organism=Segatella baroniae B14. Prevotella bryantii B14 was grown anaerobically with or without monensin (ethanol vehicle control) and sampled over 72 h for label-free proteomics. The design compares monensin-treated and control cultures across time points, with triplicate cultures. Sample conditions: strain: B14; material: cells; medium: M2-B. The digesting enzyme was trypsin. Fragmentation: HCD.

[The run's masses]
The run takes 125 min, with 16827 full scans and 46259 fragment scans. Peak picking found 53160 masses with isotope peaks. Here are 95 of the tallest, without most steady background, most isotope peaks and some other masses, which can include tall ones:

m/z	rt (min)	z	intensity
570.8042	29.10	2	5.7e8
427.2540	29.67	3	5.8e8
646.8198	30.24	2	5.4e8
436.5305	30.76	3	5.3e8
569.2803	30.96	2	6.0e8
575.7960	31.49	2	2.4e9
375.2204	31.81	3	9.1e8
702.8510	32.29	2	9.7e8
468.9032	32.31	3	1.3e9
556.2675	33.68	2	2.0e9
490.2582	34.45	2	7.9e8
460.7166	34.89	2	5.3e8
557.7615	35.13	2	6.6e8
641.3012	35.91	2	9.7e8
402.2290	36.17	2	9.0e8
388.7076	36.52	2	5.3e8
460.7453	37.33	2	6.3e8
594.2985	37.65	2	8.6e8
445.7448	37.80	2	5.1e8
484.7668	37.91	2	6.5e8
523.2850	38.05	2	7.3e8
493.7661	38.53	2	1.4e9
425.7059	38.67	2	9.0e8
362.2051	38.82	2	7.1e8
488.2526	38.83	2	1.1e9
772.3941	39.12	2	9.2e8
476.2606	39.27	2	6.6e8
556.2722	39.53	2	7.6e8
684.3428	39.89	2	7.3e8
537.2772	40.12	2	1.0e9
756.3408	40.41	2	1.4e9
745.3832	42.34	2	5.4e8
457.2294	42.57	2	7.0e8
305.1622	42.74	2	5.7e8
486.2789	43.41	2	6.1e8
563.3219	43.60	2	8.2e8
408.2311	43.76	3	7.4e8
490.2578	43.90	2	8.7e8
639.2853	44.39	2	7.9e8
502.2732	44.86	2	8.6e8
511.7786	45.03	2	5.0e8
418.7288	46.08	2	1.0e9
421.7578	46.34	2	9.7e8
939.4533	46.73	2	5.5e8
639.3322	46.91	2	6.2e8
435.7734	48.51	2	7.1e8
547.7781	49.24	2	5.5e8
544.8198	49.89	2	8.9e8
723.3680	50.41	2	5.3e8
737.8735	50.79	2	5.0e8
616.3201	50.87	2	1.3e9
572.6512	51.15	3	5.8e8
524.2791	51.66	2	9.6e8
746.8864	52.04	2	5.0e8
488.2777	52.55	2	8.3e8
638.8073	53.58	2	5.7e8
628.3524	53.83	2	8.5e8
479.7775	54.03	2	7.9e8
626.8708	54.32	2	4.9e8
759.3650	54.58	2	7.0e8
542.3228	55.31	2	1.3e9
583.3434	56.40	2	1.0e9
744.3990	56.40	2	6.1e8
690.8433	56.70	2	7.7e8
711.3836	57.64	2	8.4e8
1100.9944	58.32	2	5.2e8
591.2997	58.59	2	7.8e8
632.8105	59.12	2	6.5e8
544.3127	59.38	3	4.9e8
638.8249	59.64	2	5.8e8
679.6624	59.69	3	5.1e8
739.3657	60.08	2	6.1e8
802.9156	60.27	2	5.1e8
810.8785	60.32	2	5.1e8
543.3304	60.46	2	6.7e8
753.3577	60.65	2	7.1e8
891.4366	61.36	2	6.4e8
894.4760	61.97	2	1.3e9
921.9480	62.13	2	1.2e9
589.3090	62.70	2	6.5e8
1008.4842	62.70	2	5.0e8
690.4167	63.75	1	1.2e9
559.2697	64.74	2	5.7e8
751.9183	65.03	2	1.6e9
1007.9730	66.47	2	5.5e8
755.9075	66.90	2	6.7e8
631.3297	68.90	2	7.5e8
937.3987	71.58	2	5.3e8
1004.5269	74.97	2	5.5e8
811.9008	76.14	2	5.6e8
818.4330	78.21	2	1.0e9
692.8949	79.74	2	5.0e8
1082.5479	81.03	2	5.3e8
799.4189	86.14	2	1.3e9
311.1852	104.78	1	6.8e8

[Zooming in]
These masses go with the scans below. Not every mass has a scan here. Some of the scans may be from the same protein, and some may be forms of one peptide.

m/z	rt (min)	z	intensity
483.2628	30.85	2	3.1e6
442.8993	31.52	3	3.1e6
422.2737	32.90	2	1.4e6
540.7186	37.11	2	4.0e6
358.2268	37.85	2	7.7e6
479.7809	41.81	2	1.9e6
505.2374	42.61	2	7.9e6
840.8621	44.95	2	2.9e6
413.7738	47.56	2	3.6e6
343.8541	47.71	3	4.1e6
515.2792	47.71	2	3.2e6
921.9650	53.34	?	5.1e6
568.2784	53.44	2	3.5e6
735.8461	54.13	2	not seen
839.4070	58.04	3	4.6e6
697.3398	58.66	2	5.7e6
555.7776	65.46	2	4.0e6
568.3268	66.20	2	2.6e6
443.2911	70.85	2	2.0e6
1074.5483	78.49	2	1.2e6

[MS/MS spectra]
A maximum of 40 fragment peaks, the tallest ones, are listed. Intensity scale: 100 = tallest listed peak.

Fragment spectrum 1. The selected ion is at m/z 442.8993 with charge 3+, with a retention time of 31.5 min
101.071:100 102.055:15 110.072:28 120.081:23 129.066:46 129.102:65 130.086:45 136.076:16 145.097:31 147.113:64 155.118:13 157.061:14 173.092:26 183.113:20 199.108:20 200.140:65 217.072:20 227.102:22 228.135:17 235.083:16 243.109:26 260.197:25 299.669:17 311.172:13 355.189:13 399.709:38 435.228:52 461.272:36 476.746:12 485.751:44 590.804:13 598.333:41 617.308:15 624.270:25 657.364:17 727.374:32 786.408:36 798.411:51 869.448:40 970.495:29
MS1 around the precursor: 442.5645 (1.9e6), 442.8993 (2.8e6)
Fragment matches: {"147.113": "y1", "461.272": "y4", "598.333": "y5", "299.669": "y5++", "727.374": "y6", "798.411": "y7", "399.709": "y7++", "869.448": "y8", "435.228": "y8++", "970.495": "y9", "485.751": "y9++", "129.066": "b2", "243.109": "b3", "129.102": "y1-H2O", "130.086": "y1-NH3", "355.189": "y6-H2O++", "476.746": "y9-H2O++", "590.804": "y11-NH3++", "101.071": "a2", "145.097": "int TA-CO", "173.092": "int TA", "200.140": "int NL-CO", "228.135": "int NL", "102.055": "Imm-E", "110.072": "Imm-H"}
Shortlist:
  GANLTAAEHSQVK picked at isotope +1 (prob. 99%)
Protein: Uncharacterized protein (PBR_0915, D8DVB5, Segatella baroniae)

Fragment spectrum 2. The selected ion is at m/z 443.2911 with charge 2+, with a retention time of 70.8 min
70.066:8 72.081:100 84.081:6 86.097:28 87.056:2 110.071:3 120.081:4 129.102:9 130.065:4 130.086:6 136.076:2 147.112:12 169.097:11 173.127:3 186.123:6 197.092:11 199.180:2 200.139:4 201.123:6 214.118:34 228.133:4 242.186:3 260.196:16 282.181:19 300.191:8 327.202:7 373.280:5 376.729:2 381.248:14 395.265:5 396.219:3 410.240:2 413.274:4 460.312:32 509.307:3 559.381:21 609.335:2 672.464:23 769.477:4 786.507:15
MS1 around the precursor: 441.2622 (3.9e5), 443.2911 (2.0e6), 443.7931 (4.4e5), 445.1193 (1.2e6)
Fragment matches: {"147.112": "y1", "260.196": "y2", "373.280": "y3", "460.312": "y4", "559.381": "y5", "672.464": "y6", "786.507": "y7", "214.118": "b2", "327.202": "b3", "129.102": "y1-H2O", "130.086": "y1-NH3", "242.186": "y2-H2O", "769.477": "y7-NH3", "197.092": "b2-NH3", "186.123": "a2", "173.127": "int SL-CO", "200.139": "int NL-CO", "201.123": "int SL", "228.133": "int NL", "282.181": "int LVS-H2O", "300.191": "int LVS", "413.274": "int LVSL", "72.081": "Imm-V", "84.081": "Imm-K-NH3", "86.097": "Imm-L/I", "87.056": "Imm-N"}
Shortlist:
  VNLVSLLK (prob. 99%)
Protein: Putative membrane protein (PBR_0334, D8DXY5, Segatella baroniae)

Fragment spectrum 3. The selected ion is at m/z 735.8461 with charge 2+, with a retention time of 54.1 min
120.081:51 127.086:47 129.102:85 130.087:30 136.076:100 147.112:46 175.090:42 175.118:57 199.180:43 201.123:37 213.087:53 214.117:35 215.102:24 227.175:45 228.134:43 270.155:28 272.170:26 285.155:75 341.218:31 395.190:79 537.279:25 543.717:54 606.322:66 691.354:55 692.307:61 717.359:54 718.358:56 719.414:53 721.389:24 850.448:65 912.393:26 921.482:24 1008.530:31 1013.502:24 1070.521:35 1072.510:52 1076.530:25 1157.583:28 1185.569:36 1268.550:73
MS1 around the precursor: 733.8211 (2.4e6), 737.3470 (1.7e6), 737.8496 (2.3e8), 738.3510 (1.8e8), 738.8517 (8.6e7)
Fragment matches: {"175.118": "y1", "606.322": "y6", "719.414": "y7", "850.448": "y8", "1013.502": "y9", "1070.521": "y10", "1185.569": "y11", "215.102": "b2", "136.076": "Imm-Y"}
Shortlist:
  VDADGYMIATSATR (prob. 99%)
Protein: Uncharacterized protein (PBR_0915, D8DVB5, Segatella baroniae)

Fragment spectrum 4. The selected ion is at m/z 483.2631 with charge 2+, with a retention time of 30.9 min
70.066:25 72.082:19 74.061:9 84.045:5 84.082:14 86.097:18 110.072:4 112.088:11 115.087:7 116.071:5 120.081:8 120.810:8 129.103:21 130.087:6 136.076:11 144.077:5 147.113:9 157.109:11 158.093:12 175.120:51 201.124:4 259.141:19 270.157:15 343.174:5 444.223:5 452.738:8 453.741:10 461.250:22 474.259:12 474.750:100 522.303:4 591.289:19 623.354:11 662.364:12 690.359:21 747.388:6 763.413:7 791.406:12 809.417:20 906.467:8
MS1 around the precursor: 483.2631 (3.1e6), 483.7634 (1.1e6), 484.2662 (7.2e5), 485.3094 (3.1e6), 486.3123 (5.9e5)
Fragment matches: {"175.120": "y1", "522.303": "y4", "623.354": "y5", "809.417": "y7", "343.174": "b3", "444.223": "b4", "591.289": "b5", "690.359": "b6", "791.406": "b7", "157.109": "y1-H2O", "158.093": "y1-NH3", "259.141": "y2-NH3", "662.364": "a6", "763.413": "a7", "474.259": "parent-H2O++", "474.750": "parent-NH3++", "201.124": "int VT", "72.082": "Imm-V", "74.061": "Imm-T", "84.045": "Imm-E-H2O", "112.088": "Imm-R-NH3", "120.081": "Imm-F"}
Shortlist:
  RGETFVTR (prob. 99%)
Protein: GDP-mannose 4,6-dehydratase (gmd, D8E0A1, Segatella baroniae)

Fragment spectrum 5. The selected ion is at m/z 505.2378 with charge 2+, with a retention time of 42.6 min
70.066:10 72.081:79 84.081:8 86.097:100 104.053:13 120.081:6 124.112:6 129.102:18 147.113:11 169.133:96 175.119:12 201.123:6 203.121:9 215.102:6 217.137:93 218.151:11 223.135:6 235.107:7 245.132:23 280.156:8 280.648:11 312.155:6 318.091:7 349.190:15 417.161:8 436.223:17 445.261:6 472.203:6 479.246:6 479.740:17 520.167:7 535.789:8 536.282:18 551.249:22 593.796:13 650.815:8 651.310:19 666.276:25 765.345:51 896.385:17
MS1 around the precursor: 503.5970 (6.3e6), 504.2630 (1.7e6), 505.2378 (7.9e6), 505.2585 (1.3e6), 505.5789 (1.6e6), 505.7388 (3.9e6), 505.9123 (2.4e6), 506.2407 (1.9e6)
Fragment matches: {"147.113": "y1", "218.151": "y2", "349.190": "y3", "551.249": "y5", "666.276": "y6", "765.345": "y7", "896.385": "y8", "245.132": "b2", "129.102": "y1-H2O", "201.123": "y2-NH3", "217.137": "a2", "215.102": "int VD", "318.091": "int DSD", "417.161": "int VDSD", "72.081": "Imm-V", "84.081": "Imm-K-NH3", "86.097": "Imm-L/I", "104.053": "Imm-M"}
Shortlist:
  IMVDSDMAK (prob. 99%)
Protein: GDP-mannose 4,6-dehydratase (gmd, D8E0A1, Segatella baroniae)

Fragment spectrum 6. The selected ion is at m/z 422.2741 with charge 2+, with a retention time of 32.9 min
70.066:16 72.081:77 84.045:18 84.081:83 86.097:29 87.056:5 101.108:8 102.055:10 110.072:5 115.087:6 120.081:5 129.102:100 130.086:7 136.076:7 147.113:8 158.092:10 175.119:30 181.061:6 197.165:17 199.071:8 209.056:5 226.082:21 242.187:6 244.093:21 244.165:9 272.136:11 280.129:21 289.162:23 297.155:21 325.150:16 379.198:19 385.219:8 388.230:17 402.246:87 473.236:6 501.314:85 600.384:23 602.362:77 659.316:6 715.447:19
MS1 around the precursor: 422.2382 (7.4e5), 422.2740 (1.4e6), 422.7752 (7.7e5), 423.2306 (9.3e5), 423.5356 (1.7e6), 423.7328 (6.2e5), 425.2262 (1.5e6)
Fragment matches: {"175.119": "y1", "388.230": "y4", "501.314": "y5", "602.362": "y6", "715.447": "y7", "242.187": "b2", "158.092": "y1-NH3", "101.108": "a1", "84.081": "Imm-K-NH3", "86.097": "Imm-L/I"}
Shortlist:
  KITLAAAR (prob. 99%)
Protein: GDP-mannose 4,6-dehydratase (gmd, D8E0A1, Segatella baroniae)

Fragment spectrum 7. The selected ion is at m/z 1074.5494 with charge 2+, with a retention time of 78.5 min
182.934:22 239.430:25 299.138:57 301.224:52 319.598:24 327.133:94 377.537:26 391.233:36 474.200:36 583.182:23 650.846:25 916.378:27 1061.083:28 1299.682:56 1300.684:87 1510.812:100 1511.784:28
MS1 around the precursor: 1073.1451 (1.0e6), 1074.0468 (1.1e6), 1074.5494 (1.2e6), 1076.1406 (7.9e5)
Fragment matches: {"1300.684": "y12", "650.846": "y12++", "1510.812": "y14", "327.133": "b2", "474.200": "b3", "299.138": "a2"}
Shortlist:
  YYFYPIPTNDINLN[+0.9840]GTIK picked at isotope +1 (prob. 35%)
  YYFYPIPTNDIN[+0.9840]LNGTIK picked at isotope +1 (prob. 10%)
  YYFYPIPTN[+0.9840]DINLNGTIK picked at isotope +1 (prob. 10%)
Protein: Uncharacterized protein (PBR_0915, D8DVB5, Segatella baroniae), if the peptide is right

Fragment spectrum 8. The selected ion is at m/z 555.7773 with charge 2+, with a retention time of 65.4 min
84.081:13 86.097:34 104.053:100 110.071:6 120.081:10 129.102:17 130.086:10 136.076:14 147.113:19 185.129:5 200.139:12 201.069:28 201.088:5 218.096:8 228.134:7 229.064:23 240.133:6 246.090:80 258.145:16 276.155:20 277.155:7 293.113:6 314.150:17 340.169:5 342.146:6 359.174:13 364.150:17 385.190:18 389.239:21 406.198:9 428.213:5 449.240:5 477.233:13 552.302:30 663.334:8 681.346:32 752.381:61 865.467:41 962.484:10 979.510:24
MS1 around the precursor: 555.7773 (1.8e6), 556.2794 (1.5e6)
Fragment matches: {"147.113": "y1", "276.155": "y2", "389.239": "y3", "552.302": "y4", "681.346": "y5", "752.381": "y6", "865.467": "y7", "979.510": "y8", "246.090": "b2", "359.174": "b3", "129.102": "y1-H2O", "130.086": "y1-NH3", "258.145": "y2-H2O", "663.334": "y5-H2O", "962.484": "y8-NH3", "229.064": "b2-NH3", "342.146": "b3-NH3", "218.096": "a2", "185.129": "int LA", "200.139": "int NL-CO", "201.088": "int AE", "228.134": "int NL", "277.155": "int YL", "293.113": "int EY", "364.150": "int AEY", "406.198": "int EYL", "428.213": "int NLAE", "477.233": "int LAEY", "84.081": "Imm-K-NH3", "86.097": "Imm-L/I", "104.053": "Imm-M", "136.076": "Imm-Y"}
Shortlist:
  MNLAEYLEK (prob. 99%)
Protein: GDP-mannose 4,6-dehydratase (gmd, D8E0A1, Segatella baroniae)

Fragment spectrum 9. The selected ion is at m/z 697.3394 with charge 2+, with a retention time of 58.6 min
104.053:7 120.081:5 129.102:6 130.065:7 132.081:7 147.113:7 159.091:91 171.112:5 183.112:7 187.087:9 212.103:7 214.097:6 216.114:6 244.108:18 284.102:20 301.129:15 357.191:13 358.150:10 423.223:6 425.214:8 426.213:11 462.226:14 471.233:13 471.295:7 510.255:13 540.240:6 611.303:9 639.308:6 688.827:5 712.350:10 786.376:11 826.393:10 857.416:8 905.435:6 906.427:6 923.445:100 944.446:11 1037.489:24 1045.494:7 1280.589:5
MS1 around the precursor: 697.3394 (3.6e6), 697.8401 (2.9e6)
Fragment matches: {"147.113": "y1", "423.223": "y3", "510.255": "y4", "611.303": "y5", "712.350": "y6", "826.393": "y7", "923.445": "y8", "462.226": "y8++", "1037.489": "y9", "1280.589": "y11", "171.112": "b2", "357.191": "b3", "471.233": "b4", "129.102": "y1-H2O", "905.435": "y8-H2O", "688.827": "parent-NH3++", "212.103": "int NP", "216.114": "int GW-CO", "244.108": "int GW", "301.129": "int WN", "358.150": "int GWN", "120.081": "Imm-F", "159.091": "Imm-W"}
Shortlist:
  LGWNPNTTSFEK (prob. 99%)
Protein: GDP-mannose 4,6-dehydratase (gmd, D8E0A1, Segatella baroniae)
Probable co-eluting peptide: ESMTSAFVDYSR, charge 2, m/z 696.81; its peaks: y3 425.214, y4 540.240, y5 639.308, y6 786.376, y7 857.416, y8 944.446, y9 1045.494

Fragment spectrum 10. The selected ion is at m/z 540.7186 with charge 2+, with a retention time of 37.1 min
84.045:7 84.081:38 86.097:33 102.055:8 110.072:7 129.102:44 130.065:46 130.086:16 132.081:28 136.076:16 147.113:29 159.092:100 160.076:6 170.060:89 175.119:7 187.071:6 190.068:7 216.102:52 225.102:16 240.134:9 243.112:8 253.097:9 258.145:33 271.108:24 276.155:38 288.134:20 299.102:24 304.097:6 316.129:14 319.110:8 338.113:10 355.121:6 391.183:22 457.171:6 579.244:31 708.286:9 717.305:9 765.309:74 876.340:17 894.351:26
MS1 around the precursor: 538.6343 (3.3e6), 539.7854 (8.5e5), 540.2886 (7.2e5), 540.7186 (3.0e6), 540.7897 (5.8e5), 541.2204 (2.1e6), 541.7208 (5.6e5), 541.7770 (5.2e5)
Fragment matches: {"147.113": "y1", "276.155": "y2", "391.183": "y3", "579.244": "y5", "708.286": "y6", "765.309": "y7", "894.351": "y8", "316.129": "b2", "129.102": "y1-H2O", "130.086": "y1-NH3", "258.145": "y2-H2O", "876.340": "y8-H2O", "288.134": "a2", "187.071": "int EG", "304.097": "int GMD", "84.045": "Imm-E-H2O", "84.081": "Imm-K-NH3", "102.055": "Imm-E", "159.092": "Imm-W"}
Shortlist:
  WEGEGMDEK (prob. 99%)
Protein: GDP-mannose 4,6-dehydratase (gmd, D8E0A1, Segatella baroniae)

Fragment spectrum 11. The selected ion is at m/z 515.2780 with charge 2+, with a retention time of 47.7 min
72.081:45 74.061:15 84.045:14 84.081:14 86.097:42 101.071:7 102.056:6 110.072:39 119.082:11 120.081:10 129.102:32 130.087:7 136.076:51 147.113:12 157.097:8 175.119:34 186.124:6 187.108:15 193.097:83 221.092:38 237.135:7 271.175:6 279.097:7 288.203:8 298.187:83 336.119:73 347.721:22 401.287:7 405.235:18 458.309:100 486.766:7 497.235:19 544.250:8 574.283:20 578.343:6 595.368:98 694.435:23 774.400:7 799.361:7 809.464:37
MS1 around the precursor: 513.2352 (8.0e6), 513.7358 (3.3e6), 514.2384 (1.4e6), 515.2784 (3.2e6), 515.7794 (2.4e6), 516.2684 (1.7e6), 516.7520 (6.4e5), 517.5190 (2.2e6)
Fragment matches: {"175.119": "y1", "288.203": "y2", "401.287": "y3", "458.309": "y4", "595.368": "y5", "298.187": "y5++", "694.435": "y6", "347.721": "y6++", "809.464": "y7", "405.235": "y7++", "486.766": "y8++", "221.092": "b2", "336.119": "b3", "271.175": "y2-NH3", "578.343": "y5-NH3", "193.097": "a2", "237.135": "int VH", "279.097": "int YD", "72.081": "Imm-V", "86.097": "Imm-L/I", "110.072": "Imm-H", "136.076": "Imm-Y"}
Shortlist:
  GYDVHGIIR (prob. 99%)
Protein: GDP-mannose 4,6-dehydratase (gmd, D8E0A1, Segatella baroniae)

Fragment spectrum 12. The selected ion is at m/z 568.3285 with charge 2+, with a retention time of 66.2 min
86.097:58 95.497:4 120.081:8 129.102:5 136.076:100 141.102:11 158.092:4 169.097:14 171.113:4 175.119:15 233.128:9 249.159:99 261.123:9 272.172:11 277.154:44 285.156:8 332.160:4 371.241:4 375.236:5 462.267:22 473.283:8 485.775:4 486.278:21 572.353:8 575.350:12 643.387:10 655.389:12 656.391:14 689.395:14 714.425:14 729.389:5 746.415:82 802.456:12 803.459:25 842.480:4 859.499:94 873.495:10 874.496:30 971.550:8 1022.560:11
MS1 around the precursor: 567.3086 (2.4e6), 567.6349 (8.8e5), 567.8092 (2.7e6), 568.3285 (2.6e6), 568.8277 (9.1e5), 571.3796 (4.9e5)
Fragment matches: {"175.119": "y1", "375.236": "y3", "462.267": "y4", "575.350": "y5", "689.395": "y6", "746.415": "y7", "859.499": "y8", "1022.560": "y9", "277.154": "b2", "158.092": "y1-NH3", "729.389": "y7-NH3", "842.480": "y8-NH3", "249.159": "a2", "171.113": "int LG", "285.156": "int LGN", "86.097": "Imm-L/I", "136.076": "Imm-Y"}
Shortlist:
  LYLGNLSSLR (prob. 99%)
Protein: GDP-mannose 4,6-dehydratase (gmd, D8E0A1, Segatella baroniae)

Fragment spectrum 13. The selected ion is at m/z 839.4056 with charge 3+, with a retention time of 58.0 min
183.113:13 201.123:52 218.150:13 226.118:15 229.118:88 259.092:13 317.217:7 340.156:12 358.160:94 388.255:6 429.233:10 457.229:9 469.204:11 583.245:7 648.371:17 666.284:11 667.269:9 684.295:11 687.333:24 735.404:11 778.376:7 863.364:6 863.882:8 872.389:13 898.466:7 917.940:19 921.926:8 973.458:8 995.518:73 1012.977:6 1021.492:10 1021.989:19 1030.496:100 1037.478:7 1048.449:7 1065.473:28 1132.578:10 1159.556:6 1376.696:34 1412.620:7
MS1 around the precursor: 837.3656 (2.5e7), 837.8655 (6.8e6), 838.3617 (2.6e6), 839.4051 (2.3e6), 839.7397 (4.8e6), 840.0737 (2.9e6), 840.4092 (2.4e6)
Fragment matches: {"218.150": "y2", "317.217": "y3", "388.255": "y4", "648.371": "y6", "735.404": "y7", "898.466": "y8", "995.518": "y9", "1132.578": "y10", "1376.696": "y12", "917.940": "y16++", "1030.496": "y18++", "229.118": "b2", "358.160": "b3", "457.229": "b4", "973.458": "y17-NH3++", "1021.492": "y18-H2O++", "1021.989": "y18-NH3++", "778.376": "b7-H2O", "201.123": "a2", "429.233": "a4", "226.118": "int PQ", "259.092": "int EE", "469.204": "int PQNE", "583.245": "int PQNEN", "684.295": "int PQNENT"}
Shortlist:
  VEEVPQNENTPFHPYSPYAVAK (prob. 99%)
Protein: GDP-mannose 4,6-dehydratase (gmd, D8E0A1, Segatella baroniae)

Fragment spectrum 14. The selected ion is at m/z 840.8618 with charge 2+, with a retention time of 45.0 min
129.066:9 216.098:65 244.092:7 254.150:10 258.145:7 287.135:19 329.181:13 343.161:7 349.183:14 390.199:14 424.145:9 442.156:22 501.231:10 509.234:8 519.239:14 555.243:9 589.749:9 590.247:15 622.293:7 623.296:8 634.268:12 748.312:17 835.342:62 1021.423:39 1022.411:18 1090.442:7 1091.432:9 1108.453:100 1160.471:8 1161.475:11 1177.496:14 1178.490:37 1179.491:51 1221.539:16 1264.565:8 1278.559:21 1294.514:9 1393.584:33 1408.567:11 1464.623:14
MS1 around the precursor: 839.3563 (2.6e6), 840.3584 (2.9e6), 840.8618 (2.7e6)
Fragment matches: no ion series assigned
Shortlist: no peptide assigned

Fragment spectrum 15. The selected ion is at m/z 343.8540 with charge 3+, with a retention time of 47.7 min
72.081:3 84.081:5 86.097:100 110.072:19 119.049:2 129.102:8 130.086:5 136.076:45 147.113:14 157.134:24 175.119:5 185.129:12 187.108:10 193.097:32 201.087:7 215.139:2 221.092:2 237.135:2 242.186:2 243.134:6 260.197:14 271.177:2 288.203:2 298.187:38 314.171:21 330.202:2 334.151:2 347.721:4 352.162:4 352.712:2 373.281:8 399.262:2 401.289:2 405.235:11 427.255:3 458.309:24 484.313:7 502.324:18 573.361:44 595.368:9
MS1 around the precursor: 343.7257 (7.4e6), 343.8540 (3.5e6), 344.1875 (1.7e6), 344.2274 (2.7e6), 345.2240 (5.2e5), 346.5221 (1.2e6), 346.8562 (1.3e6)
Same neutral mass as scan 11, at another charge and at about the same time. The peaks in common include that scan's y1, y2, y3, y4, y5, y5++, y6++ and y7++.
Fragment matches: {"175.119": "y1", "288.203": "y2", "401.289": "y3", "458.309": "y4", "595.368": "y5", "298.187": "y5++", "347.721": "y6++", "405.235": "y7++", "221.092": "b2", "271.177": "y2-NH3", "193.097": "a2", "237.135": "int VH", "352.162": "int DVH", "72.081": "Imm-V", "86.097": "Imm-L/I", "110.072": "Imm-H", "136.076": "Imm-Y"}
Shortlist:
  GYDVHGIIR (prob. 99%)
Protein: GDP-mannose 4,6-dehydratase (gmd, D8E0A1, Segatella baroniae)

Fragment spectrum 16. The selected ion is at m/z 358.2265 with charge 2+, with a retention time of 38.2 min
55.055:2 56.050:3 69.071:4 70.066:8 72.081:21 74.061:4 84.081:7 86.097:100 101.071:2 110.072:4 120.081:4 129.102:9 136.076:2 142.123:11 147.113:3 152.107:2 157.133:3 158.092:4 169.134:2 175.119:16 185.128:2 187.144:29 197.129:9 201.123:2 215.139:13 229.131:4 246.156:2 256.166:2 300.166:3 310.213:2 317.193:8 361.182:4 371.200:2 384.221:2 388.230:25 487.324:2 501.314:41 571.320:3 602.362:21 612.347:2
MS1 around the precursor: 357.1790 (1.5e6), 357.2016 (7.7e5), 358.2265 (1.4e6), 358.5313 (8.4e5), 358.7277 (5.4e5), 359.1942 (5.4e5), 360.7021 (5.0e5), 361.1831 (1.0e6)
Compared with scan 6, this peptide measures about 128.10 Da lighter. Shared peaks include that scan's y1, y4, y5 and y6.
Fragment matches: {"175.119": "y1", "246.156": "y2", "317.193": "y3", "388.230": "y4", "501.314": "y5", "602.362": "y6", "215.139": "b2", "158.092": "y1-NH3", "229.131": "y2-NH3", "300.166": "y3-NH3", "371.200": "y4-NH3", "197.129": "b2-H2O", "310.213": "b3-H2O", "187.144": "a2", "157.133": "int LA-CO", "185.128": "int LA", "256.166": "int LAA", "74.061": "Imm-T", "86.097": "Imm-L/I"}
Shortlist:
  ITLAAAR (prob. 99%)
Protein: GDP-mannose 4,6-dehydratase (gmd, D8E0A1, Segatella baroniae)

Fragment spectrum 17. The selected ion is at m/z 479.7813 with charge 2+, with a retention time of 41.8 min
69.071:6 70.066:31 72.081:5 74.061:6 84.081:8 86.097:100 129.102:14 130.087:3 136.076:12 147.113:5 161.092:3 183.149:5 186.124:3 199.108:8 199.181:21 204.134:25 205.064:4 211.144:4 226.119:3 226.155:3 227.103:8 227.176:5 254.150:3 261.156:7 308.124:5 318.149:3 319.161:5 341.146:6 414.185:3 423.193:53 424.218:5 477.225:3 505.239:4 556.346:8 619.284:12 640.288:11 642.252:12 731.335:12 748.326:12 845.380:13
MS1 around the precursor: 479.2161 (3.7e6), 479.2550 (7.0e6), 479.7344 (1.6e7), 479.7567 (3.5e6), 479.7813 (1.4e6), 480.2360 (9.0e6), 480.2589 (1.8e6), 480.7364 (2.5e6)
Fragment matches: {"147.113": "y1", "556.346": "y5", "129.102": "y1-H2O", "130.087": "y1-NH3", "74.061": "a1", "161.092": "a2", "70.066": "Imm-P", "84.081": "Imm-K-NH3", "86.097": "Imm-L/I"}
Shortlist:
  TSTLPLAQK (prob. 35%)
Protein: Uncharacterized protein (PBR_0915, D8DVB5, Segatella baroniae), if the peptide is right
Probable co-eluting peptide: IPENWDGK, charge 2, m/z 479.73; its peaks: y2 204.134, b2 211.144, y3 319.161, y4 505.239, y5 619.284, y6 748.326, y7 845.380

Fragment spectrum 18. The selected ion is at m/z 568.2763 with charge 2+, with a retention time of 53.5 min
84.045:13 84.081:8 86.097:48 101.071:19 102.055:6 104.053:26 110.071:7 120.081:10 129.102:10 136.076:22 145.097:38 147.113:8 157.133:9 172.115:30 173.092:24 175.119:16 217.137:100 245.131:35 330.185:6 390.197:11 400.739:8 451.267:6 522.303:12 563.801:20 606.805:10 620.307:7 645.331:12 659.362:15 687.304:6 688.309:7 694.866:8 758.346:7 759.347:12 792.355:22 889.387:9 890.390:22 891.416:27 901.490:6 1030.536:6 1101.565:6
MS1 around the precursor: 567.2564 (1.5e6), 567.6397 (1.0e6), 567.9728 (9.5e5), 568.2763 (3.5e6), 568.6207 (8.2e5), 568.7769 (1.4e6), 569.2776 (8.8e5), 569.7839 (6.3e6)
Fragment matches: {"147.113": "y1", "390.197": "y3", "620.307": "y5", "792.355": "y7", "891.416": "y8", "245.131": "b2", "129.102": "y1-H2O", "217.137": "a2", "84.045": "Imm-E-H2O", "84.081": "Imm-K-NH3", "86.097": "Imm-L/I", "102.055": "Imm-E", "104.053": "Imm-M"}
Shortlist:
  MLVGDMVNEK (prob. 99%)
Protein: Putative membrane protein (PBR_0334, D8DXY5, Segatella baroniae)

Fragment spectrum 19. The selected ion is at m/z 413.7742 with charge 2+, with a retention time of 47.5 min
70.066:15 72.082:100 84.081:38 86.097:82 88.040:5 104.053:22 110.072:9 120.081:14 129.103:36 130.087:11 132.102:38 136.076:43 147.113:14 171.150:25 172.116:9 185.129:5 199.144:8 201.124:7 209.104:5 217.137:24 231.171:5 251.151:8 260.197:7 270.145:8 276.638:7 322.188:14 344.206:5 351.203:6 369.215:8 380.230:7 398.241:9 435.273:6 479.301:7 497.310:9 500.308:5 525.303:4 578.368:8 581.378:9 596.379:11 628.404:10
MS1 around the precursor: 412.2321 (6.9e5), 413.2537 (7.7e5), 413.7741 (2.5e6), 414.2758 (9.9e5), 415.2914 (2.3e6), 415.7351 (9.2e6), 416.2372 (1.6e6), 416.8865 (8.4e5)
Fragment matches: no ion series assigned
Shortlist: unassigned

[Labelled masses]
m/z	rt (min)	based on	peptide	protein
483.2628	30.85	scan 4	RGETFVTR	gmd
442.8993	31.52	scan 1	GANLTAAEHSQVK picked at isotope +1	Uncharacterized protein (D8DVB5)
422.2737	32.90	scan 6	KITLAAAR	gmd
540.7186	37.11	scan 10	WEGEGMDEK	gmd
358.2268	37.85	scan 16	ITLAAAR	gmd
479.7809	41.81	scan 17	TSTLPLAQK (only a guess)	Uncharacterized protein (D8DVB5), if the peptide is right
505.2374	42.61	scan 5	IMVDSDMAK	gmd
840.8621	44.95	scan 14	unknown	-
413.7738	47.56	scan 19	unknown	-
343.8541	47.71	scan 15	GYDVHGIIR	gmd
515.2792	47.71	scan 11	GYDVHGIIR	gmd
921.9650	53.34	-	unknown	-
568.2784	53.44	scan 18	MLVGDMVNEK	Putative membrane protein (D8DXY5)
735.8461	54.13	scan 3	VDADGYMIATSATR	Uncharacterized protein (D8DVB5)
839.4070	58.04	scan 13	VEEVPQNENTPFHPYSPYAVAK	gmd
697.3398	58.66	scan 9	LGWNPNTTSFEK	gmd
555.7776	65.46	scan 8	MNLAEYLEK	gmd
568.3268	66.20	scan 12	LYLGNLSSLR	gmd
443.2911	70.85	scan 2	VNLVSLLK	Putative membrane protein (D8DXY5)
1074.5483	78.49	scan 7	YYFYPIPTNDINLN[+0.9840]GTIK picked at isotope +1 (only a guess)	Uncharacterized protein (D8DVB5), if the peptide is right

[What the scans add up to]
- Scans 1 and 3: 2 peptides of Uncharacterized protein (PBR_0915, D8DVB5, Segatella baroniae). These scans cover residues 520-546 of its 575 residues. Scans 7 and 17 may belong here too.
- Scans 2 and 18: 2 peptides of Putative membrane protein (PBR_0334, D8DXY5, Segatella baroniae). These scans cover residues 134-143 and 233-240 of its 433 residues.
- Scans 4, 5, 6, 8, 9, 10, 11, 12, 13, 15 and 16: 10 peptides of GDP-mannose 4,6-dehydratase (gmd, D8E0A1, Segatella baroniae). These scans cover residues 28-36, 137-158, 189-204, 213-222, 273-281, 323-334, 338-346 and 358-366 of its 370 residues.